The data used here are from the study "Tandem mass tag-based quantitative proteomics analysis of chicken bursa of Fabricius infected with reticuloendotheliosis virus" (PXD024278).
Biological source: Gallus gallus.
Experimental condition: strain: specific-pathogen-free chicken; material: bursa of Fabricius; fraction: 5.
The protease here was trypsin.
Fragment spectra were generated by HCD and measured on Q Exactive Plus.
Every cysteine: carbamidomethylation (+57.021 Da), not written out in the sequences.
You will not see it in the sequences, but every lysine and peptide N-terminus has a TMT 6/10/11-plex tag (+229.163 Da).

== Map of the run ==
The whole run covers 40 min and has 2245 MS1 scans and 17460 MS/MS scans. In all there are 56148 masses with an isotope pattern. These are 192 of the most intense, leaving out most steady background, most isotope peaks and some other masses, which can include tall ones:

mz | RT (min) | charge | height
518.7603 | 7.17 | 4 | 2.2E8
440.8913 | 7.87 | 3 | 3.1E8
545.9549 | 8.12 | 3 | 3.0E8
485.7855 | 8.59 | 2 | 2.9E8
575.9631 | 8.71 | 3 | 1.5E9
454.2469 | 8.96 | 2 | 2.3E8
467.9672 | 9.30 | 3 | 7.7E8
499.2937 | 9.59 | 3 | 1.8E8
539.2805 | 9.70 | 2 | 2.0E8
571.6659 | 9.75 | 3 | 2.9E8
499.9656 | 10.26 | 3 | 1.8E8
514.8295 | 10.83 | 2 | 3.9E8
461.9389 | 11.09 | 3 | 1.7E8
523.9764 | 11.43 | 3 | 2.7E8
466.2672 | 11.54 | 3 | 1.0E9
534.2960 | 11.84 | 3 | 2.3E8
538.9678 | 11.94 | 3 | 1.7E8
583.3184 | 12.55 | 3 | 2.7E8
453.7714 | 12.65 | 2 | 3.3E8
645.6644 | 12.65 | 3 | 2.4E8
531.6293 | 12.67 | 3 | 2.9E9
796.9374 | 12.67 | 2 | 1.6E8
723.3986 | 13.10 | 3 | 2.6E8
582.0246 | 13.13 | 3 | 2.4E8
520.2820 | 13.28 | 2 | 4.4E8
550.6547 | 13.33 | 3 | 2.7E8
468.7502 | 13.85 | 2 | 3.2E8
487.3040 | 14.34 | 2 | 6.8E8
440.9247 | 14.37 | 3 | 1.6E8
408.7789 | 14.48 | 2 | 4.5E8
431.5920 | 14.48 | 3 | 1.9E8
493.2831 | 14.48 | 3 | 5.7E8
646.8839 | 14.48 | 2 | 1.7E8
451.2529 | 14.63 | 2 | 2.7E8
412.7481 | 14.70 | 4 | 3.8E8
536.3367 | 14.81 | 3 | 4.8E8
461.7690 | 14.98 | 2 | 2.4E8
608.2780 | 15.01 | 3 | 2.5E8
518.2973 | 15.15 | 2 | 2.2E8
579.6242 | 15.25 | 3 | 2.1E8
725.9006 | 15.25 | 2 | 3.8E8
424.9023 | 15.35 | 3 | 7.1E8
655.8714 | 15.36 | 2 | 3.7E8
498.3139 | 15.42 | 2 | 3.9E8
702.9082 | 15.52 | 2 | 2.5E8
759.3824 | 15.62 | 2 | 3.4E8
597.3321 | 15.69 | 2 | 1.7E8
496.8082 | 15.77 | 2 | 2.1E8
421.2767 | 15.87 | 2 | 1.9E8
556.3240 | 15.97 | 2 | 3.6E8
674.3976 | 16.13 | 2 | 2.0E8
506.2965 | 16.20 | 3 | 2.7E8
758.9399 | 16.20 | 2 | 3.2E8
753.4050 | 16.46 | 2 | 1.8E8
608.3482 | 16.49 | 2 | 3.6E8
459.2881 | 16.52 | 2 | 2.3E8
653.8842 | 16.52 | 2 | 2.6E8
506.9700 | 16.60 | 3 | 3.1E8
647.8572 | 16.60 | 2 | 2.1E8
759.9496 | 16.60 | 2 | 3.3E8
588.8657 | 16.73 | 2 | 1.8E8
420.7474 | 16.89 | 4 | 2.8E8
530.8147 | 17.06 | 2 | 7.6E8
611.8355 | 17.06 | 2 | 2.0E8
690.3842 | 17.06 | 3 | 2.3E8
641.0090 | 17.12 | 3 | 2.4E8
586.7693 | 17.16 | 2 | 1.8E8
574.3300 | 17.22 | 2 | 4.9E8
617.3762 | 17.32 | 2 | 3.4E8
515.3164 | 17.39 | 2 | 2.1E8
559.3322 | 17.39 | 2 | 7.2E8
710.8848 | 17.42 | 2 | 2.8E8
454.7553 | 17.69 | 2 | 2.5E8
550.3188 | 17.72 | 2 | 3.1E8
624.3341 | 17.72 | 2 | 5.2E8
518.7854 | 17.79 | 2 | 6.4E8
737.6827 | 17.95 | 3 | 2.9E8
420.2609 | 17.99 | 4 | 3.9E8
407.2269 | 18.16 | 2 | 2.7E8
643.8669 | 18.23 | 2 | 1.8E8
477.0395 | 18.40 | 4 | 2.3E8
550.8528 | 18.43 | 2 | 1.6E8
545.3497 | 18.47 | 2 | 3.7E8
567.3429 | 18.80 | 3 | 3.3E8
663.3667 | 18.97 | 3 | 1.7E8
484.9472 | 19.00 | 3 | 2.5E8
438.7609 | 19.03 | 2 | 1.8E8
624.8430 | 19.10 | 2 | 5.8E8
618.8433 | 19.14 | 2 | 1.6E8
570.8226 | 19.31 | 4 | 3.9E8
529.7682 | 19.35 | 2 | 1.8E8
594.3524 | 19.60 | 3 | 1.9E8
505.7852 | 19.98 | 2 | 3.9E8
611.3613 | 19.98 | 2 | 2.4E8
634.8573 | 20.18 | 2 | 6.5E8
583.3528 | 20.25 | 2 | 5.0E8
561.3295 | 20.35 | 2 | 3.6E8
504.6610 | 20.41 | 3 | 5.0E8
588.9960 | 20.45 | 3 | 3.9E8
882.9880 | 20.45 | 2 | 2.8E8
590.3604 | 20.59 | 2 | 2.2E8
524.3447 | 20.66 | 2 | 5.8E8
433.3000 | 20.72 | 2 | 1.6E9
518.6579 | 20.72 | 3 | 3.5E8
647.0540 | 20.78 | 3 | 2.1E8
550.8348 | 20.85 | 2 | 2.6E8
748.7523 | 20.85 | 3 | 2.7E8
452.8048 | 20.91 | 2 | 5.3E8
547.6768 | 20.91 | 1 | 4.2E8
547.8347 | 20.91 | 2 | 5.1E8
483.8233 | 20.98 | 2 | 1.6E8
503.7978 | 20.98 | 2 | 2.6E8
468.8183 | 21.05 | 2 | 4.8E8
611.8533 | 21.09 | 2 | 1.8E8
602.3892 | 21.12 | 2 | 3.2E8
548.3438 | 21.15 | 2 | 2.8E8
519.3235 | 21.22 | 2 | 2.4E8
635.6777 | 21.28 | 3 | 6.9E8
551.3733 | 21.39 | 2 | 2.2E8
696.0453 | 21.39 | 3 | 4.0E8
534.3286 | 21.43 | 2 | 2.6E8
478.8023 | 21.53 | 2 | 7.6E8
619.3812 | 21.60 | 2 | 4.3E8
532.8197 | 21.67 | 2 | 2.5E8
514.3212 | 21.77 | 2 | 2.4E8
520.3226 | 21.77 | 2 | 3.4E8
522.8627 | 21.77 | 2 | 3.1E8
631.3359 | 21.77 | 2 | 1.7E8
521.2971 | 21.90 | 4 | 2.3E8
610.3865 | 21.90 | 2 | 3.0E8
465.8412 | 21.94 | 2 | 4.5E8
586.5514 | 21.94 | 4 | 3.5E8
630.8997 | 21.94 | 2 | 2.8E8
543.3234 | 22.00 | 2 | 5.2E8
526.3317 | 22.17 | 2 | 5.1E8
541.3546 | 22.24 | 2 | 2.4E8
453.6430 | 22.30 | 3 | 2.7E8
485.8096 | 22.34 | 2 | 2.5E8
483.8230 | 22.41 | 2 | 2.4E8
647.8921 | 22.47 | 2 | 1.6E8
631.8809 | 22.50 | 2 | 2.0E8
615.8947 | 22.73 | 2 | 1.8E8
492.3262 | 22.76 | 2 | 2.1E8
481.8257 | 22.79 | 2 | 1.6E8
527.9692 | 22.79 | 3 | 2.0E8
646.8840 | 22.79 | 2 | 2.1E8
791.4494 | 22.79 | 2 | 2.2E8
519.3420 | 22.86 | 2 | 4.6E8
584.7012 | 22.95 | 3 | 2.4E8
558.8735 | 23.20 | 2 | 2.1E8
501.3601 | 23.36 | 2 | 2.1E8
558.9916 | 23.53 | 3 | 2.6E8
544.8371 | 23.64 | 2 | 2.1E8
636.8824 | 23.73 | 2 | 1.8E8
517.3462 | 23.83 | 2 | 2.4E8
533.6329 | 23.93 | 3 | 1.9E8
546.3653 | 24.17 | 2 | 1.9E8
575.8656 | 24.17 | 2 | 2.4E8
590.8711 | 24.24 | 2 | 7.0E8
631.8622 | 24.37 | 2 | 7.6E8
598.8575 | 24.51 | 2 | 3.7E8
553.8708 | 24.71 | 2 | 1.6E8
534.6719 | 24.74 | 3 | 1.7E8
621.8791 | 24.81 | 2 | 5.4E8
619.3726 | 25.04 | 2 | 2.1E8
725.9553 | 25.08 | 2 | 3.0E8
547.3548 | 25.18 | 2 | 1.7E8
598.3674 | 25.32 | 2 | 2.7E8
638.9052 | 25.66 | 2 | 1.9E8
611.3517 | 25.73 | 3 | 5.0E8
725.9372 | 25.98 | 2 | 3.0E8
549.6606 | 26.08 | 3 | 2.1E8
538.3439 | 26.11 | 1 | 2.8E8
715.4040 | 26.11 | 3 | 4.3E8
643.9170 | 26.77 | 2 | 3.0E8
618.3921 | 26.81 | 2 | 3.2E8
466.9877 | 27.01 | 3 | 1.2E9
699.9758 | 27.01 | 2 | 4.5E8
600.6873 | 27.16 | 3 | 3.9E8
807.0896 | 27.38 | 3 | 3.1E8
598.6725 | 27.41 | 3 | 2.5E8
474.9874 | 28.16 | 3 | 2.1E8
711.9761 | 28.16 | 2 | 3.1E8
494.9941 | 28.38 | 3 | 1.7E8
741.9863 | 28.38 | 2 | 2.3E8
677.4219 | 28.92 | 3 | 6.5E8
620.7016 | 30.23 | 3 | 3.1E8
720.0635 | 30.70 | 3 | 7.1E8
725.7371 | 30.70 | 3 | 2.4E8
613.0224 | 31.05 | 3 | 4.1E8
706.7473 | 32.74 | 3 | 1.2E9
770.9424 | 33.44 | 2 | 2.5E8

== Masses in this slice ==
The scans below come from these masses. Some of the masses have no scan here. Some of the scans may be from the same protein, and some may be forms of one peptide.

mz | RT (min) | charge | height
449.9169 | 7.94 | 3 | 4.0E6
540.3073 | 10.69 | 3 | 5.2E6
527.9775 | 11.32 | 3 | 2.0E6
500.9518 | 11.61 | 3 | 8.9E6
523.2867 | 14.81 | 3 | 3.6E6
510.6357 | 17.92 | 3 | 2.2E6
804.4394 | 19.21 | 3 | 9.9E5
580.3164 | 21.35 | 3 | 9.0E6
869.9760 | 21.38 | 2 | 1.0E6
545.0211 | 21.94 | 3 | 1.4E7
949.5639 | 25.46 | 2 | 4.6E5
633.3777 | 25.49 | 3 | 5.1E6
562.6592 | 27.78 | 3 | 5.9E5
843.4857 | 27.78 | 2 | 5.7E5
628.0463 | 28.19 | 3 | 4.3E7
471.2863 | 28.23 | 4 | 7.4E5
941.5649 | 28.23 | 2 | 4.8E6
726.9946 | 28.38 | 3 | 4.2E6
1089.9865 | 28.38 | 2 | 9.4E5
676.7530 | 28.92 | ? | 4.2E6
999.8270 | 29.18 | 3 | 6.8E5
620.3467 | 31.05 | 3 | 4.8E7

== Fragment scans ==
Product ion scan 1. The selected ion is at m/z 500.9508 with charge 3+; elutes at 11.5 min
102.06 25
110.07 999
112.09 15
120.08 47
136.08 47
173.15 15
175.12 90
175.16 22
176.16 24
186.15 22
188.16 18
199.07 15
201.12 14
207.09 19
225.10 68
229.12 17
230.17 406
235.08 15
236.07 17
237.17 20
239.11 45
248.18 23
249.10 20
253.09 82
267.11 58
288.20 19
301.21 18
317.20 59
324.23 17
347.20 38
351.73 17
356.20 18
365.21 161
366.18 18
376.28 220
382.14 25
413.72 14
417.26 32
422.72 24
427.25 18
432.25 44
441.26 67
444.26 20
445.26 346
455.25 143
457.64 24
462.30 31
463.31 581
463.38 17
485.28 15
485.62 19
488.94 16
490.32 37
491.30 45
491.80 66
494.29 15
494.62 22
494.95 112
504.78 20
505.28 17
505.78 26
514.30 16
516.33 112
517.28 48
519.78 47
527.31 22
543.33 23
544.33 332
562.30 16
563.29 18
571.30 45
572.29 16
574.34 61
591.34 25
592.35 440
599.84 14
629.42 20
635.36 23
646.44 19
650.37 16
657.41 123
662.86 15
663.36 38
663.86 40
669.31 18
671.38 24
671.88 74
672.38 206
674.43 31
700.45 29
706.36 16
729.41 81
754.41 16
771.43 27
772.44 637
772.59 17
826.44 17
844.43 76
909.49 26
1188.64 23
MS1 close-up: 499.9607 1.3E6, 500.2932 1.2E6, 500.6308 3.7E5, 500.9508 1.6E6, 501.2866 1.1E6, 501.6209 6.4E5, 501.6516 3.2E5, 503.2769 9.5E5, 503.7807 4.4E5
Peaks accounted for: y1 376.28; y2 463.31; y3 592.35; y4 729.41; y4 2+ 365.21; y5 844.43; y5 2+ 422.72; b1 317.20; b2 445.26; b3 544.33; b4 657.41; b5 772.44; b6 909.49; b6 2+ 455.25; b7 2+ 519.78; b8 2+ 563.29; y3-H2O 574.34; y4-H2O 2+ 356.20; y5-H2O 2+ 413.72; b2-H2O 427.25; b3-NH3 527.31; a2 417.26; a3 516.33; a4 629.42; prec-H2O 3+ 494.95; internal-LD-CO 201.12; internal-DH-CO 225.10; internal-LD 229.12; internal-HE-CO 239.11; internal-HE-H2O 249.10; internal-DH 253.09; internal-HE 267.11; internal-LDH 366.18; internal-DHE 382.14; E immonium 102.06; H immonium 110.07; whole tag 230.17
Best hit: SQVLDHESK
ID confidence: high
Protein: Probable RNA-binding protein 19 (RBM19, A0A8V0X7Q9)

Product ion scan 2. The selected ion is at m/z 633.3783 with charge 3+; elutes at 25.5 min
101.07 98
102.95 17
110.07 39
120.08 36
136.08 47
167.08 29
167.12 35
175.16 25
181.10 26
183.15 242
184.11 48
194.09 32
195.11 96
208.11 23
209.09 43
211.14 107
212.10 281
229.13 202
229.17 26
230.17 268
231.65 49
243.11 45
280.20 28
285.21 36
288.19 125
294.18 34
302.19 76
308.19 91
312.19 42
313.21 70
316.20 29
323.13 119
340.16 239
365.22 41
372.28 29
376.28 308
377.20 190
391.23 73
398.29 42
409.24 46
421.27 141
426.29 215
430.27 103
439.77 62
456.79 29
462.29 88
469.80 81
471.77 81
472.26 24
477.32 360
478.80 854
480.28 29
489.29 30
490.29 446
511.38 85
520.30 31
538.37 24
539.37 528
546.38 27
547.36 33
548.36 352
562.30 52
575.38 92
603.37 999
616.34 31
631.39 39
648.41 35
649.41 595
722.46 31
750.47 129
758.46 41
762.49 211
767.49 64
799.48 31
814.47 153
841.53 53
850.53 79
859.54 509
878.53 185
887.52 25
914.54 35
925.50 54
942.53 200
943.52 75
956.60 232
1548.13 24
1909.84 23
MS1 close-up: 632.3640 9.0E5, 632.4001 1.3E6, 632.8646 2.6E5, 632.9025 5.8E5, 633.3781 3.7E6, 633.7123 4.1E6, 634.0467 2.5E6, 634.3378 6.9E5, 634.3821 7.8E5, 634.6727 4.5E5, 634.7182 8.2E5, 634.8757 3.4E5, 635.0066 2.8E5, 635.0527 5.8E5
Peaks accounted for: y1 376.28; y2 477.32; y3 548.36; y4 649.41; y5 762.49; y6 859.54; y6 2+ 430.27; y7 956.60; y7 2+ 478.80; b1 377.20; b2 490.29; b3 603.37; b5 814.47; b6 942.53; y4-H2O 631.39; y4-H2O 2+ 316.20; y6-H2O 841.53; y6-H2O 2+ 421.27; y7-H2O 2+ 469.80; b2-CH4SO 426.29; b3-CH4SO 539.37; b5-CH4SO 750.47; b6-CH4SO 878.53; b6-NH3 925.50; a2 462.29; a3 575.38; a6 914.54; internal-PP-CO 167.12; internal-IP-CO 183.15; internal-PN-CO 184.11; internal-PP 195.11; internal-IP 211.14; internal-PN 212.10; internal-NQ 243.11; internal-PLT-H2O 294.18; internal-PPL 308.19; internal-PLT 312.19; internal-PNQ 340.16; internal-PPLT 409.24; internal-PPLTA 480.28; Q immonium 101.07; whole tag 230.17
Best hit: M[Oxidation]IIPNQPPLTATK
ID confidence: high
Protein: Lipoma-preferred partner homolog (LPP, Q5F464)

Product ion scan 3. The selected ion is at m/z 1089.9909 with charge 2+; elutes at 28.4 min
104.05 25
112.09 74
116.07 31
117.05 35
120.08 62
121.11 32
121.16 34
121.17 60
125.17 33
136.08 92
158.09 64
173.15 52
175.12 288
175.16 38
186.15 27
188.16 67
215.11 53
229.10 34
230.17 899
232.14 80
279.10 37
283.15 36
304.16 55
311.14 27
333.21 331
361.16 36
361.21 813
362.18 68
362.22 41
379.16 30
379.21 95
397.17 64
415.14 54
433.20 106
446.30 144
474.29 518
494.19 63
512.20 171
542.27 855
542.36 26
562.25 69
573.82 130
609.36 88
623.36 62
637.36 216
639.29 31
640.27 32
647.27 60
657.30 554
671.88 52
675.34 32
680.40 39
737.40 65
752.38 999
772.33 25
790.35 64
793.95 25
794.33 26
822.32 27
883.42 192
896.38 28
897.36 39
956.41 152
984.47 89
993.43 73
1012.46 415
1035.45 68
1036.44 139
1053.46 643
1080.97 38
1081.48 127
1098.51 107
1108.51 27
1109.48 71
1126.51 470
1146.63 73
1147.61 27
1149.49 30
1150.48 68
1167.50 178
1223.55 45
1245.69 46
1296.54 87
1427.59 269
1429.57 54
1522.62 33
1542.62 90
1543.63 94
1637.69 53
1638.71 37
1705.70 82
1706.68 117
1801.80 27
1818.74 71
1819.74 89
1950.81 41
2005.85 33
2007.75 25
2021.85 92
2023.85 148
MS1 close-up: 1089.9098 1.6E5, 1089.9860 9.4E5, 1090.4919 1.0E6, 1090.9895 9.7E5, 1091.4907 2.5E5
Peaks accounted for: y1 175.12; y2 232.14; y3 379.21; y4 542.27; y5 657.30; y6 772.33; y8 956.41; y9 1053.46; y10 1167.50; y11 1296.54; y12 1427.59; y13 1542.62; b1 361.21; b2 474.29; b3 637.36; b4 752.38; b5 883.42; b6 1012.46; b7 1126.51; b12 1637.69; y1-NH3 158.09; y2-NH3 215.11; y3-NH3 362.18; y5-H2O 639.29; y5-NH3 640.27; y9-H2O 1035.45; y9-NH3 1036.44; y10-H2O 1149.49; y10-NH3 1150.48; b7-NH3 1109.48; a1 333.21; a2 446.30; a3 609.36; a6 984.47; a7 1098.51; prec-H2O 2+ 1080.97; prec-NH3 2+ 1081.48; internal-YD 279.10; internal-YF-CO 283.15; internal-YF 311.14; internal-PPSD 397.17; internal-PSDD 415.14; internal-PPSDD 512.20; M immonium 104.05; R-NH3 immonium 112.09; F immonium 120.08; Y immonium 136.08; whole tag 230.17
Best hit: MLYDMENPPSDDYFGR
ID confidence: high
Protein: Lipoma-preferred partner homolog (LPP, Q5F464)

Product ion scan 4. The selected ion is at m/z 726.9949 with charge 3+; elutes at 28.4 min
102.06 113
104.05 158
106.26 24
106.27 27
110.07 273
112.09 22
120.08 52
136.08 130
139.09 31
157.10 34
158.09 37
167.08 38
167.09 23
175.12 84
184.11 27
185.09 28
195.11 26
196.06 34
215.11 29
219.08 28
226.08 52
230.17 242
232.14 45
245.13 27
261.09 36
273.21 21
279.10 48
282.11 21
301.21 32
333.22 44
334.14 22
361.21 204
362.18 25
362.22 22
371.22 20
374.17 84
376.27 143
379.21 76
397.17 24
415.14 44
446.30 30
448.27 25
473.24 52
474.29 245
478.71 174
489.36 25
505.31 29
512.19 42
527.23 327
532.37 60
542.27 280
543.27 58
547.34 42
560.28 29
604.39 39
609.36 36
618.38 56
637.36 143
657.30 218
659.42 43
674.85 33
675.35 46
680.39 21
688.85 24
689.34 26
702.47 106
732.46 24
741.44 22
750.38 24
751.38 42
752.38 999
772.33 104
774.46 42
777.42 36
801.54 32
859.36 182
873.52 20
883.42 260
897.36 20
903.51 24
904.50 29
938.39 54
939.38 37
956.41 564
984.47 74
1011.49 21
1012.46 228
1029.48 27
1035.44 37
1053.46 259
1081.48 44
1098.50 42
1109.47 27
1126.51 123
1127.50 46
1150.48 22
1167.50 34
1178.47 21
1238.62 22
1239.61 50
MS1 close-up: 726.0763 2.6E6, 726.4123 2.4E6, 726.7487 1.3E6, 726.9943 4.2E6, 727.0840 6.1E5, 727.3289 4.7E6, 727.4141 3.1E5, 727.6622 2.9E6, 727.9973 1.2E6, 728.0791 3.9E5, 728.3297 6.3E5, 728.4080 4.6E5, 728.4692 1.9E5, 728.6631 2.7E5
The same neutral mass as scan 3, in a different charge state and at about the same time. The peaks in common include that scan's y2, y3, y4, y5, y6, y8, y9 and y10.
Peaks accounted for: y1 175.12; y2 232.14; y3 379.21; y4 542.27; y5 657.30; y6 772.33; y7 859.36; y8 956.41; y8 2+ 478.71; y9 1053.46; y9 2+ 527.23; y10 1167.50; b1 361.21; b2 474.29; b3 637.36; b4 752.38; b5 883.42; b6 1012.46; b7 1126.51; y1-NH3 158.09; y2-NH3 215.11; y3-NH3 362.18; y8-H2O 938.39; y8-NH3 939.38; y9-H2O 1035.44; y10-NH3 1150.48; b7-NH3 1109.47; a1 333.22; a2 446.30; a3 609.36; a6 984.47; internal-PS-CO 157.10; internal-PS-H2O 167.08; internal-PS 185.09; internal-PP 195.11; internal-ME 261.09; internal-YD 279.10; internal-PPSD 397.17; internal-PSDD 415.14; internal-PPSDD 512.19; E immonium 102.06; M immonium 104.05; R-NH3 immonium 112.09; F immonium 120.08; Y immonium 136.08; whole tag 230.17
Best hit: MLYDMENPPSDDYFGR
ID confidence: high
Protein: Lipoma-preferred partner homolog (LPP, Q5F464)

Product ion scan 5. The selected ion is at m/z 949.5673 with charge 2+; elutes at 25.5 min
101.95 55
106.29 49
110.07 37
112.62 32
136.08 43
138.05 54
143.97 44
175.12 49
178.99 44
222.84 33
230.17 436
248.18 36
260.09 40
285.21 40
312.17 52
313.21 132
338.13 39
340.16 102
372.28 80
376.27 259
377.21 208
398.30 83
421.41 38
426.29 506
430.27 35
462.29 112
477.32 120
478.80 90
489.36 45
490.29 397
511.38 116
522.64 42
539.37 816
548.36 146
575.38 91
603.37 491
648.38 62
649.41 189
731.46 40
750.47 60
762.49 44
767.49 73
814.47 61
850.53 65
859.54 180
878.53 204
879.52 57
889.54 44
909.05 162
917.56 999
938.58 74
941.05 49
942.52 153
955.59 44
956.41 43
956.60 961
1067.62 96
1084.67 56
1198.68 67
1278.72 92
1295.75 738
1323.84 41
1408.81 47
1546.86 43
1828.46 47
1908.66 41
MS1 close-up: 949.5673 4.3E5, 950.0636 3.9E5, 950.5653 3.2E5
The same neutral mass as scan 2, in a different charge state and at about the same time. The peaks in common include scan 2's y1, y2, y3, y4, y5, y6, y7 and y7 2+.
Peaks accounted for: y1 376.27; y2 477.32; y3 548.36; y4 649.41; y5 762.49; y6 859.54; y7 956.60; y7 2+ 478.80; y8 1084.67; y9 1198.68; y10 1295.75; y10 2+ 648.38; y11 1408.81; b1 377.21; b2 490.29; b3 603.37; b5 814.47; b6 942.52; y7-H2O 938.58; y8-NH3 1067.62; y10-NH3 1278.72; b2-CH4SO 426.29; b3-CH4SO 539.37; b5-CH4SO 750.47; a2 462.29; a3 575.38; prec-CH4SO 2+ 917.56; prec-NH3 2+ 941.05; internal-PNQ 340.16; whole tag 230.17
Best hit: M[Oxidation]IIPNQPPLTATK
ID confidence: high
Protein: Lipoma-preferred partner homolog (LPP, Q5F464)

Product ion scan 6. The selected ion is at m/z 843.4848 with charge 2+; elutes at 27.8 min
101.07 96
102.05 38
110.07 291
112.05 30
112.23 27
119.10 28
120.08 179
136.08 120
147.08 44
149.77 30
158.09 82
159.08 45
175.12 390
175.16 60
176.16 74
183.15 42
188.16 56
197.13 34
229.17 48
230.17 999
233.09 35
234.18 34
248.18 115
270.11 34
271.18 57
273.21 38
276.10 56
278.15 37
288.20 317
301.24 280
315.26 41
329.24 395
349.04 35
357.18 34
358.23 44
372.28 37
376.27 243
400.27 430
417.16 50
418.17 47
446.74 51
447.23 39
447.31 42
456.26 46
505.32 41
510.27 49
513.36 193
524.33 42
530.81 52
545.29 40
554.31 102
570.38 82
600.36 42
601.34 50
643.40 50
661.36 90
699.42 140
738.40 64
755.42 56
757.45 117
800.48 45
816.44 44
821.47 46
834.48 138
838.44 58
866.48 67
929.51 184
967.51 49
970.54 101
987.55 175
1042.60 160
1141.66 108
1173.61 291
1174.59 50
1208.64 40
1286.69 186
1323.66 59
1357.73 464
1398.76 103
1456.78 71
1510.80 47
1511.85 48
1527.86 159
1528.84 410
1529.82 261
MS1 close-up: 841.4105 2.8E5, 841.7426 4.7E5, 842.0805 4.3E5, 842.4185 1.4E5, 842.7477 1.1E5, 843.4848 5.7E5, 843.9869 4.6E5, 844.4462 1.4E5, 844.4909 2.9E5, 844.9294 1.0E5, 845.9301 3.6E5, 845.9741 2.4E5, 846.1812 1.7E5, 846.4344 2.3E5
Peaks accounted for: y1 175.12; y2 288.20; y6 757.45; y8 987.55; y10 1173.61; y11 1286.69; y12 1357.73; b1 329.24; b2 400.27; b3 513.36; b4 570.38; b5 699.42; b7 929.51; b8 1042.60; b9 1141.66; b11 1398.76; b12 1511.85; y1-NH3 158.09; y2-NH3 271.18; a1 301.24; a2 372.28; prec-H2O 2+ 834.48; internal-VQE 357.18; internal-GETE 417.16; Q immonium 101.07; E immonium 102.05; whole tag 230.17
Best hit: VALGETELVQEIR
ID confidence: high
Protein: Probable RNA-binding protein 19 (RBM19, A0A8V0X7Q9)

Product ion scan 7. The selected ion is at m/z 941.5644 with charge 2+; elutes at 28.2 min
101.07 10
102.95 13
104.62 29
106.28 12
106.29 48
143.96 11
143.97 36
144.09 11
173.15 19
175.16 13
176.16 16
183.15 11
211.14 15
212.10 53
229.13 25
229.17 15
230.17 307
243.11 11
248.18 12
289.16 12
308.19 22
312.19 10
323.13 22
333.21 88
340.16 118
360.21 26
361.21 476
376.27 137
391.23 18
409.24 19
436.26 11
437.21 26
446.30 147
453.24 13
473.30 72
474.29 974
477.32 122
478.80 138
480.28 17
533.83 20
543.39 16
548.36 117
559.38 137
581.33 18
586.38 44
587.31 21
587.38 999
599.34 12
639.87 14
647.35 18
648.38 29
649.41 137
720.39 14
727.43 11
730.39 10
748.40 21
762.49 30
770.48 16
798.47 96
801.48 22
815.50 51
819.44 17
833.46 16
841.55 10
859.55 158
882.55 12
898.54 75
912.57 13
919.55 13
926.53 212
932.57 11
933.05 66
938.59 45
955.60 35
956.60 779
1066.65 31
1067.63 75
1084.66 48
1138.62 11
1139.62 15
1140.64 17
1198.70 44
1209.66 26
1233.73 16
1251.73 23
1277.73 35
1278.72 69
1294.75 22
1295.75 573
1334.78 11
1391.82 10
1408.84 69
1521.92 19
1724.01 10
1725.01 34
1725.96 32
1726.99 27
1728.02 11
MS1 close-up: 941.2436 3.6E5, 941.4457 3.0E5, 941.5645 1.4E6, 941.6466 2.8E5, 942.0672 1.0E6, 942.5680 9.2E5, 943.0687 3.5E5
Compared with scan 2, this peptide measures about 16.00 Da lighter. Shared peaks include that scan's y1, y2, y3, y4, y5, y6, y7 and y7 2+. Shifted by that mass: that scan's b1 to 361.21, b2 to 474.29, b3 to 587.38, b5 to 798.47, b6 to 926.53.
Peaks accounted for: y1 376.27; y2 477.32; y3 548.36; y4 649.41; y5 762.49; y6 859.55; y7 956.60; y7 2+ 478.80; y8 1084.66; y9 1198.70; y10 1295.75; y10 2+ 648.38; y11 1408.84; y12 1521.92; b1 361.21; b2 474.29; b3 587.38; b5 798.47; b6 926.53; b9 1233.73; b10 1334.78; y7-H2O 938.59; y8-H2O 1066.65; y8-NH3 1067.63; y8-H2O 2+ 533.83; y10-H2O 1277.73; y10-NH3 1278.72; y10-NH3 2+ 639.87; y11-NH3 1391.82; a1 333.21; a2 446.30; a3 559.38; a5 770.48; a6 898.54; prec-H2O 2+ 932.57; prec-NH3 2+ 933.05; internal-IP-CO 183.15; internal-IP 211.14; internal-PN 212.10; internal-NQ 243.11; internal-PPL 308.19; internal-PLT 312.19; internal-PNQ 340.16; internal-PPLT 409.24; internal-QPPL 436.26; internal-PNQP 437.21; internal-IPNQ 453.24; internal-PPLTA 480.28; internal-PPLTAT 581.33; internal-PNQPPL 647.35; Q immonium 101.07; whole tag 230.17
Best hit: MIIPNQPPLTATK
ID confidence: high
Protein: Lipoma-preferred partner homolog (LPP, Q5F464)

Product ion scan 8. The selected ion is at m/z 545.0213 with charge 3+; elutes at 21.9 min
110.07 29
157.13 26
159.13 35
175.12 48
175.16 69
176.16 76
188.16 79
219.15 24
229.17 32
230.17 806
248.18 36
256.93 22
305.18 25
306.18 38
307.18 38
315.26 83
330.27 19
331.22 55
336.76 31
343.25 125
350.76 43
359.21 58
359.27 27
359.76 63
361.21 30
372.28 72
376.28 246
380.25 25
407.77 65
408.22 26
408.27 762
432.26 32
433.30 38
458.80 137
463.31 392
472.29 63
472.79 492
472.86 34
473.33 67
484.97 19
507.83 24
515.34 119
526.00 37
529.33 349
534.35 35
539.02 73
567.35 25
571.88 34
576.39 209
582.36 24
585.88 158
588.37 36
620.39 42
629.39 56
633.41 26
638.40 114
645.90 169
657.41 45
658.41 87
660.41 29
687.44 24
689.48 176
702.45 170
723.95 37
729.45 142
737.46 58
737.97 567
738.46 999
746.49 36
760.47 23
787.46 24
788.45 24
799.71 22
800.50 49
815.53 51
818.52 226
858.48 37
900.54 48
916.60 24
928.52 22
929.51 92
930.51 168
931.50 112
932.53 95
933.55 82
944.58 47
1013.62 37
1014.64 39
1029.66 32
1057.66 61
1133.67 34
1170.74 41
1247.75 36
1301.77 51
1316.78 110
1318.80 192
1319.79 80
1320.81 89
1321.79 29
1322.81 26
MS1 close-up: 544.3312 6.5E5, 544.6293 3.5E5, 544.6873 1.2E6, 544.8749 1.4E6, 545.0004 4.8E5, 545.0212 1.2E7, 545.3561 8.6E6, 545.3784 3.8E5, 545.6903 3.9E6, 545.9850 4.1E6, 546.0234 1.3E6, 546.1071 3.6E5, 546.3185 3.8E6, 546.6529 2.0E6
Peaks accounted for: y1 376.28; y2 463.31; y3 576.39; y4 689.48; y5 818.52; y6 933.55; y7 2+ 645.90; b1 343.25; b2 2+ 350.76; b3 815.53; b3 2+ 408.27; b4 944.58; b4 2+ 472.79; b5 1057.66; b5 2+ 529.33; b6 1170.74; b6 2+ 585.88; b7 2+ 629.39; y5-H2O 800.50; b7-H2O 2+ 620.39; a1 315.26; prec-H2O 3+ 539.02; whole tag 230.17
Best hit: LKDELISK
ID confidence: high
Protein: N(6)-adenosine-methyltransferase non-catalytic subunit METTL14 (METTL14, Q5ZK35)

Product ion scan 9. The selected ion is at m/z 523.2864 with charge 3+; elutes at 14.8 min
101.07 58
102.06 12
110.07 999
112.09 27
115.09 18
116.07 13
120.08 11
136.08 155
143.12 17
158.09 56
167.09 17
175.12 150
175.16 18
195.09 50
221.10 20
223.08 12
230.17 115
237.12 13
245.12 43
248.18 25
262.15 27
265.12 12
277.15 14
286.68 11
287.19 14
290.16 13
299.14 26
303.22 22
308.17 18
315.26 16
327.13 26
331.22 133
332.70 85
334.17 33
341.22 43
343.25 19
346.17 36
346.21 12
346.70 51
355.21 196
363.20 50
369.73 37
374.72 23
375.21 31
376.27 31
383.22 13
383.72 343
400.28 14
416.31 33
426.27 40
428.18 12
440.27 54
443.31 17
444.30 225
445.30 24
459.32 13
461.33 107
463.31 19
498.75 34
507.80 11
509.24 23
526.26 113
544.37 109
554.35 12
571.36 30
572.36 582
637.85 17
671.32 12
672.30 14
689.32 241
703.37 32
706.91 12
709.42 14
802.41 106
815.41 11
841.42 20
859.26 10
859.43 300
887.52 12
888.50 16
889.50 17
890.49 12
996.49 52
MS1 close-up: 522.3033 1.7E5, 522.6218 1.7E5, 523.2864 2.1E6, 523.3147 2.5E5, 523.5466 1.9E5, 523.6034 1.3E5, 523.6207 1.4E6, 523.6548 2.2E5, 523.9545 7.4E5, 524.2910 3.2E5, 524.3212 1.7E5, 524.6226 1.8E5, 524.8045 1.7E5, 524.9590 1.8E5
Peaks accounted for: y1 175.12; y2 262.15; y3 363.20; y4 526.26; y5 689.32; y6 802.41; y7 859.43; y8 996.49; y8 2+ 498.75; b1 331.22; b2 444.30; b3 572.36; b4 709.42; b4 2+ 355.21; b5 2+ 383.72; b6 2+ 440.27; y1-NH3 158.09; y2-NH3 245.12; y3-NH3 346.17; y4-NH3 509.24; y5-H2O 671.32; y7-H2O 841.42; b3-H2O 554.35; b4-H2O 2+ 346.21; b4-NH3 2+ 346.70; b5-H2O 2+ 374.72; b5-NH3 2+ 375.21; a1 303.22; a2 416.31; a3 544.37; internal-HG-CO 167.09; internal-HG 195.09; internal-YT-CO 237.12; internal-YT 265.12; internal-LY 277.15; internal-YY-CO 299.14; internal-HGL 308.17; internal-YY 327.13; internal-GLY 334.17; internal-YYT 428.18; Q immonium 101.07; H immonium 110.07; R-NH3 immonium 112.09; Y immonium 136.08; whole tag 230.17
Best hit: TLQHGLYYTSR
ID confidence: high
Protein: Spen family transcriptional repressor (A0A8V0YYC6)

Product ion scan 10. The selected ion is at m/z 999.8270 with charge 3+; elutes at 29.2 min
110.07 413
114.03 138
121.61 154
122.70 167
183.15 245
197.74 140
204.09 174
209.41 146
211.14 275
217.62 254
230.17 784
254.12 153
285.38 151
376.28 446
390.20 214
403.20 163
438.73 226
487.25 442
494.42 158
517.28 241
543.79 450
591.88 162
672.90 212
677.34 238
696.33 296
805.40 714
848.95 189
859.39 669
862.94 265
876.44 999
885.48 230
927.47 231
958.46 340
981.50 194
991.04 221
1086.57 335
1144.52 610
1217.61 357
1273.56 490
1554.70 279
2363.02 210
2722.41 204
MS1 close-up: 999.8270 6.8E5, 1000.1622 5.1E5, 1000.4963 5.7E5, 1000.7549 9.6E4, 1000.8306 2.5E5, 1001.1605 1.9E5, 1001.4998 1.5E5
Peaks accounted for: y1 376.28; y3 696.33; y4 859.39; y5 958.46; y7 1144.52; y8 1273.56; y11 1554.70; b1 390.20; b4 677.34; b5 805.40; b6 876.44; b8 1086.57; b9 1217.61; b14 2+ 862.94; b15 2+ 927.47; internal-PI-CO 183.15; internal-PI 211.14; H immonium 110.07; whole tag 230.17
Best hit: CSSLQAPIMLLSGHEGEVYCCK
ID confidence: high
Protein: U5 small nuclear ribonucleoprotein 40 kDa protein (SNRNP40, A0A8V0YPF8)

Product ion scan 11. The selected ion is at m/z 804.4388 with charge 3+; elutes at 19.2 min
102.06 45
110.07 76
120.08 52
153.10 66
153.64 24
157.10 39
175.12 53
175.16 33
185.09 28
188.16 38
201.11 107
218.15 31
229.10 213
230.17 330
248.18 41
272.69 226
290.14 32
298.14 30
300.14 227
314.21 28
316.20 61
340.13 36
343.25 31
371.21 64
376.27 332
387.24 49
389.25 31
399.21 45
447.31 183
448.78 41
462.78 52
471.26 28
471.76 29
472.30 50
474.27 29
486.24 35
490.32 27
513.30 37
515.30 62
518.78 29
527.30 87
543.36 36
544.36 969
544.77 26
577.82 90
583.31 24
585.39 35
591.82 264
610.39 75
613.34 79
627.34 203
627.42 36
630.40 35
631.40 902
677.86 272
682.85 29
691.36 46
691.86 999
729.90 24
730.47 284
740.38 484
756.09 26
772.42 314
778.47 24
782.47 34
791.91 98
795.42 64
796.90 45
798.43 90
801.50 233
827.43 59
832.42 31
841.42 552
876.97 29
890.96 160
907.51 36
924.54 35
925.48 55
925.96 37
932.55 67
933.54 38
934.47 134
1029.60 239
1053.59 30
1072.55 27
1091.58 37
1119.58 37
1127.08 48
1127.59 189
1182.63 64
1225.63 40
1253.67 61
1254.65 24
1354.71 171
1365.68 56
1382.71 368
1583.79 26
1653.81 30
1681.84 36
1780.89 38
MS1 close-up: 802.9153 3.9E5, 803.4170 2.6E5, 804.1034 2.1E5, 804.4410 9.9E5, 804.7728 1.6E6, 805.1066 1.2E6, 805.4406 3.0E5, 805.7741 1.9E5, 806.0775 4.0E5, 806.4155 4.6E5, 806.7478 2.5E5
Peaks accounted for: y1 376.27; y2 447.31; y3 544.36; y3 2+ 272.69; y4 631.40; y4 2+ 316.20; y5 730.47; y6 801.50; y7 932.55; y8 1029.60; y8 2+ 515.30; b4 627.42; b4 2+ 314.21; b7 924.54; b7 2+ 462.78; b8 1053.59; b8 2+ 527.30; b9 1182.63; b9 2+ 591.82; b10 1253.67; b10 2+ 627.34; b11 1382.71; b11 2+ 691.86; b12 2+ 740.38; b14 1681.84; b14 2+ 841.42; b15 1780.89; b15 2+ 890.96; b16 2+ 934.47; b4-NH3 610.39; b6-NH3 778.47; b6-H2O 2+ 389.25; b7-NH3 907.51; b8-NH3 2+ 518.78; b9-NH3 2+ 583.31; b11-NH3 1365.68; b11-H2O 2+ 682.85; b13-H2O 2+ 796.90; b14-H2O 2+ 832.42; b16-NH3 2+ 925.96; a11 1354.71; prec-H2O 3+ 798.43; internal-SP-CO 157.10; internal-SP 185.09; internal-PM-CO 201.11; internal-PM 229.10; internal-PAE 298.14; internal-PMA 300.14; internal-PMAV 399.21; internal-PMAVS 486.24; E immonium 102.06; whole tag 230.17
Best hit: GALRPAEEEAEPMAVSPAK
ID confidence: high
Protein: Spen family transcriptional repressor (A0A8V0YYC6)

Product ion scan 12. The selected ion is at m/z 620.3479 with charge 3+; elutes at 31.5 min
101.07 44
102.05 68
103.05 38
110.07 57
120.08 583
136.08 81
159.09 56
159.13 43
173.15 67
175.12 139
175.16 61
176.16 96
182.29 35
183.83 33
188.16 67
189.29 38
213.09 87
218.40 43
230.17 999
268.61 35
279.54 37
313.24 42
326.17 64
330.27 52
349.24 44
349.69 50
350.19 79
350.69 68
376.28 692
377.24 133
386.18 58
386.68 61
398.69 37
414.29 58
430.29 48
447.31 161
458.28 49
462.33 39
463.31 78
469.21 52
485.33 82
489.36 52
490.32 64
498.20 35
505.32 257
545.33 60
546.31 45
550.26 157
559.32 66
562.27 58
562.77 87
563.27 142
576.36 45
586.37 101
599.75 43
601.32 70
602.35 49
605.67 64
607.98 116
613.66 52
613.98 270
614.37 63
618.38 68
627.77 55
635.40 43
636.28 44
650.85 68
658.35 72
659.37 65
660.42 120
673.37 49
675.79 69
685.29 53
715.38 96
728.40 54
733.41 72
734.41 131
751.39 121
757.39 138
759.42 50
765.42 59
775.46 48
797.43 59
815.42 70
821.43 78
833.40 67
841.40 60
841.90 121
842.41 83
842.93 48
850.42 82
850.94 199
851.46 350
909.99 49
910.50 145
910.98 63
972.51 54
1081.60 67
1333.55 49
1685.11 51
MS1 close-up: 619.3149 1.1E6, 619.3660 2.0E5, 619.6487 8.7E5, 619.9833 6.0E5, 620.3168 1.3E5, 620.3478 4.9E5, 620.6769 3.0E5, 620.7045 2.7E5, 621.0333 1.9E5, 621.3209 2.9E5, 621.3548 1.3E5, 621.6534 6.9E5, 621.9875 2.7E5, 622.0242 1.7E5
Peaks accounted for: none
Best hit: unidentified

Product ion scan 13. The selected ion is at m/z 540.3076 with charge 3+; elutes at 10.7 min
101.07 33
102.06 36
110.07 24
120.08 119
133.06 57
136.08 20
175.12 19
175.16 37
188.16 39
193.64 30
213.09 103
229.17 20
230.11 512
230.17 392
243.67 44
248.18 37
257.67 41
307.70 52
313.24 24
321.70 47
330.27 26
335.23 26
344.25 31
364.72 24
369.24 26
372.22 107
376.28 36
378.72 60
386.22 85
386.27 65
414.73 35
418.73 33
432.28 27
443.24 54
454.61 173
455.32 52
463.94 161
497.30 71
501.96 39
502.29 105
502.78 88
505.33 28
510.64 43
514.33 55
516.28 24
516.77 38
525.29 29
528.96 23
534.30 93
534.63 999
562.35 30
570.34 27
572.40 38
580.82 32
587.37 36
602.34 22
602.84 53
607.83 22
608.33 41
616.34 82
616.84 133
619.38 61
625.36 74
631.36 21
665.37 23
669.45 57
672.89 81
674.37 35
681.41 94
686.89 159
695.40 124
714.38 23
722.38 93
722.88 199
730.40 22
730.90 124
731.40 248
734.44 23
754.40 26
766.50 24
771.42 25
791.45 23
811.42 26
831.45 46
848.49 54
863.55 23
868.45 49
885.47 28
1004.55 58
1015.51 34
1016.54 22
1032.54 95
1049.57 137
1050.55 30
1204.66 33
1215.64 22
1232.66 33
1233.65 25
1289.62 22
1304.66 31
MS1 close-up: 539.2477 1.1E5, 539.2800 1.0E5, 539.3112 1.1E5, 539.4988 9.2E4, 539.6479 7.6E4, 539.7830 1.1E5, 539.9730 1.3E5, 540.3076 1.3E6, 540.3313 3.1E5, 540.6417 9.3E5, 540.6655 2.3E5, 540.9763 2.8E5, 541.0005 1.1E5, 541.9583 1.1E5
Peaks accounted for: y1 133.06; y2 230.11; y3 587.37; y4 734.44; y6 848.49; y9 1233.65; b1 386.27; b1 2+ 193.64; b2 514.33; b2 2+ 257.67; b3 2+ 321.70; b4 771.42; b4 2+ 386.22; b5 2+ 414.73; b6 885.47; b6 2+ 443.24; b7 1032.54; b7 2+ 516.77; b8 2+ 695.40; y2-NH3 213.09; y3-NH3 570.34; y6-NH3 831.45; y9-H2O 1215.64; b2-NH3 497.30; b3-NH3 625.36; b4-NH3 754.40; b5-NH3 811.42; b6-NH3 868.45; b7-NH3 1015.51; b8-NH3 2+ 686.89; a7 1004.55; prec-H2O 3+ 534.30; prec-NH3 3+ 534.63; internal-GFK 562.35; internal-GGFK 619.38; Q immonium 101.07; E immonium 102.06; F immonium 120.08; whole tag 230.17
Best hit: RQQEGGFKPN
ID confidence: high
Protein: Paraspeckle component 1 (PSPC1, Q5ZK88)

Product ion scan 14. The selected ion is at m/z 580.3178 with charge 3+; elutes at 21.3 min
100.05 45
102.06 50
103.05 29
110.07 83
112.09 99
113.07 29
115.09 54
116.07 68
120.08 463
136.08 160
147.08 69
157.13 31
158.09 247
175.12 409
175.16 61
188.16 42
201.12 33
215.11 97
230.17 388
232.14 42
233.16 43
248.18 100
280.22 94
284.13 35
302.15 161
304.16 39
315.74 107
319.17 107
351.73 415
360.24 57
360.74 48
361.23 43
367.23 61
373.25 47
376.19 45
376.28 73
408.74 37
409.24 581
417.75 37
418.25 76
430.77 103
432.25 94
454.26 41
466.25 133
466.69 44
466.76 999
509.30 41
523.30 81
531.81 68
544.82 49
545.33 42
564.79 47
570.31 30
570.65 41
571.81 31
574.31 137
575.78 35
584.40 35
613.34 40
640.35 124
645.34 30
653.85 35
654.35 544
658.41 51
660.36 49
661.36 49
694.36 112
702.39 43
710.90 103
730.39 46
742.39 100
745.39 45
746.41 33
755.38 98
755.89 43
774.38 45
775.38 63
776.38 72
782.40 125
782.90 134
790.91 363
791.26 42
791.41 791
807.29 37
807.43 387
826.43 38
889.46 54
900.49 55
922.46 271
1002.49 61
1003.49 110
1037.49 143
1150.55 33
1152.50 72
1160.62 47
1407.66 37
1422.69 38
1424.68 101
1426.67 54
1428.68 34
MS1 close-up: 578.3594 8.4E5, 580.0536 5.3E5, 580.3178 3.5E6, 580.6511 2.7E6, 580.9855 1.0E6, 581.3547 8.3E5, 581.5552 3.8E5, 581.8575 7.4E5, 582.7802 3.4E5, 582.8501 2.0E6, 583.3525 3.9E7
Peaks accounted for: y1 175.12; y2 232.14; y3 319.17; y4 432.25; y6 694.36; y7 807.43; y8 922.46; y9 1037.49; b2 2+ 351.73; b3 2+ 409.24; b4 2+ 466.76; b5 2+ 523.30; b6 1160.62; b7 2+ 654.35; y1-NH3 158.09; y2-NH3 215.11; y3-NH3 302.15; b6-H2O 2+ 571.81; b7-H2O 2+ 645.34; b9-H2O 2+ 745.39; prec-H2O 3+ 574.31; internal-IS 201.12; internal-LDF 376.19; R-NH3 immonium 112.09; F immonium 120.08; whole tag 230.17
Best hit: KDDDLDFISGR
ID confidence: high
Protein: Spen family transcriptional repressor (A0A8V0YYC6)

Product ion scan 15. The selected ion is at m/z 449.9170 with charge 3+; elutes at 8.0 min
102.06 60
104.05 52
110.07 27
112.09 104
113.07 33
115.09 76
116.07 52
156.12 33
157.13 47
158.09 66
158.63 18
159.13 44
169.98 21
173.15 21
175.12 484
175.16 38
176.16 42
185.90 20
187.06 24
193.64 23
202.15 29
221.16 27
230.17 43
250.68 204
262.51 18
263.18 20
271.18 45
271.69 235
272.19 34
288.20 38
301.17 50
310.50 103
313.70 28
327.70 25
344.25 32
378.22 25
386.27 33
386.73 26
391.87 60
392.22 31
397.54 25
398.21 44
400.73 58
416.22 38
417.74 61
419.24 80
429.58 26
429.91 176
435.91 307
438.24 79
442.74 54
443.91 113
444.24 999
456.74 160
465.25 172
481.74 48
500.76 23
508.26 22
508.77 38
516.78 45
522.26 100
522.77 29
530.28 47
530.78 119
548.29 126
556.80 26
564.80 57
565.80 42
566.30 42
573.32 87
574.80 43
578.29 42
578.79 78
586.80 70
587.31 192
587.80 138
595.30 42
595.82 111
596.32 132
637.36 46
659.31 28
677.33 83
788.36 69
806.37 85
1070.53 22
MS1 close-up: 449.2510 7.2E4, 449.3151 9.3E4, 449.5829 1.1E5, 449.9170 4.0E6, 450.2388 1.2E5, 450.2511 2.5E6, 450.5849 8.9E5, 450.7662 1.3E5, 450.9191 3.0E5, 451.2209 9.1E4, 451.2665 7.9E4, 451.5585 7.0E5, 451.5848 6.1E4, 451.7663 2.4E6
Peaks accounted for: y1 175.12; y2 288.20; y3 419.24; y4 548.29; y5 677.33; y6 806.37; y7 2+ 481.74; b1 386.27; b1 2+ 193.64; b2 2+ 271.69; b4 2+ 400.73; b5 2+ 465.25; b6 2+ 530.78; y1-NH3 158.09; y2-NH3 271.18; y4-H2O 530.28; y5-H2O 659.31; y6-H2O 788.36; b2-NH3 2+ 263.18; b3-NH3 2+ 327.70; b4-NH3 2+ 392.22; b5-NH3 2+ 456.74; b6-NH3 2+ 522.26; prec-H2O 3+ 443.91; prec-NH3 3+ 444.24; E immonium 102.06; M immonium 104.05; R-NH3 immonium 112.09; whole tag 230.17
Best hit: RREEEMLR
ID confidence: high
Protein: Paraspeckle component 1 (PSPC1, Q5ZK88)

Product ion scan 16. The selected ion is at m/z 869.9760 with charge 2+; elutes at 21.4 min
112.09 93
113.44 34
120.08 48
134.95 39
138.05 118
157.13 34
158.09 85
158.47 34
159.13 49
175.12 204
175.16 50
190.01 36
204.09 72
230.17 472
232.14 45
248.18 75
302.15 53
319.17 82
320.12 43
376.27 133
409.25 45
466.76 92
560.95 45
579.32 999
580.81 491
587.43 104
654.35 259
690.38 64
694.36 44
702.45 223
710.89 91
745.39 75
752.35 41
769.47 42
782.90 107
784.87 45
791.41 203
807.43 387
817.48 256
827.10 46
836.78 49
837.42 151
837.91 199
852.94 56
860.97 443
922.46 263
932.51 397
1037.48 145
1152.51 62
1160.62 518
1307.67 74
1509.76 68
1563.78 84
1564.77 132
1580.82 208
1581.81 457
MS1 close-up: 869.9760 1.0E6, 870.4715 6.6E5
The same neutral mass as scan 14, in a different charge state and at about the same time. Recurring here: that scan's b7 2+, y1, y2, y3, y6, y7, y8 and y9.
Peaks accounted for: y1 175.12; y2 232.14; y3 319.17; y5 579.32; y6 694.36; y7 807.43; y8 922.46; y9 1037.48; y10 1152.51; b1 587.43; b2 702.45; b3 817.48; b4 932.51; b6 1160.62; b6 2+ 580.81; b7 1307.67; b7 2+ 654.35; b8 2+ 710.89; b10 2+ 782.90; y1-NH3 158.09; y3-NH3 302.15; b9-H2O 2+ 745.39; prec-H2O 2+ 860.97; R-NH3 immonium 112.09; F immonium 120.08; whole tag 230.17
Best hit: KDDDLDFISGR
ID confidence: high
Protein: Spen family transcriptional repressor (A0A8V0YYC6)

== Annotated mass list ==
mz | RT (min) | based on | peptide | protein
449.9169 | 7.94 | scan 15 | RREEEMLR | PSPC1
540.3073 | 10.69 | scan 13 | RQQEGGFKPN | PSPC1
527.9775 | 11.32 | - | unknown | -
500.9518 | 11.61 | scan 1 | SQVLDHESK | RBM19
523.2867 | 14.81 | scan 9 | TLQHGLYYTSR | Spen family transcriptional repressor (A0A8V0YYC6)
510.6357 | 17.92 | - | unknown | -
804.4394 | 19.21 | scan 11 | GALRPAEEEAEPMAVSPAK | Spen family transcriptional repressor (A0A8V0YYC6)
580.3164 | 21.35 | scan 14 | KDDDLDFISGR | Spen family transcriptional repressor (A0A8V0YYC6)
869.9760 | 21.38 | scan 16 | KDDDLDFISGR | Spen family transcriptional repressor (A0A8V0YYC6)
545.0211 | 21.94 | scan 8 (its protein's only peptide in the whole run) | LKDELISK | METTL14 (rests on one peptide)
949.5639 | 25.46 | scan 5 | M[Oxidation]IIPNQPPLTATK | LPP
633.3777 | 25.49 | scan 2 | M[Oxidation]IIPNQPPLTATK | LPP
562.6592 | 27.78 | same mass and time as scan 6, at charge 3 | VALGETELVQEIR | RBM19
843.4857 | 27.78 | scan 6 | VALGETELVQEIR | RBM19
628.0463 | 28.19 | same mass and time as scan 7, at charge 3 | MIIPNQPPLTATK | LPP
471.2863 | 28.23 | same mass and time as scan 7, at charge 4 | MIIPNQPPLTATK | LPP
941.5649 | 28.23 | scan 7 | MIIPNQPPLTATK | LPP
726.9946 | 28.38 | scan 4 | MLYDMENPPSDDYFGR | LPP
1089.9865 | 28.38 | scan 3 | MLYDMENPPSDDYFGR | LPP
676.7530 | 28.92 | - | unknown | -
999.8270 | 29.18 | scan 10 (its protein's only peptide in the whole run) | CSSLQAPIMLLSGHEGEVYCCK | SNRNP40 (rests on one peptide)
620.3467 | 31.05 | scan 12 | unknown | -

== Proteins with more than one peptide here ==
- Scans 1 and 6: 2 peptides of Probable RNA-binding protein 19 (RBM19, A0A8V0X7Q9). These scans cover residues 548-556 and 563-575 of its 956 residues.
- Scans 2, 3, 4, 5 and 7: 2 peptides of Lipoma-preferred partner homolog (LPP, Q5F464). These scans cover residues 166-178 and 392-407 of its 604 residues.
- Scans 9, 11, 14 and 16: 3 peptides of Spen family transcriptional repressor (A0A8V0YYC6). These scans cover residues 177-187, 1558-1568 and 2147-2165 of its 3289 residues.
- Scans 13 and 15: 2 peptides of Paraspeckle component 1 (PSPC1, Q5ZK88). These scans cover residues 357-364 and 373-382 of its 523 residues.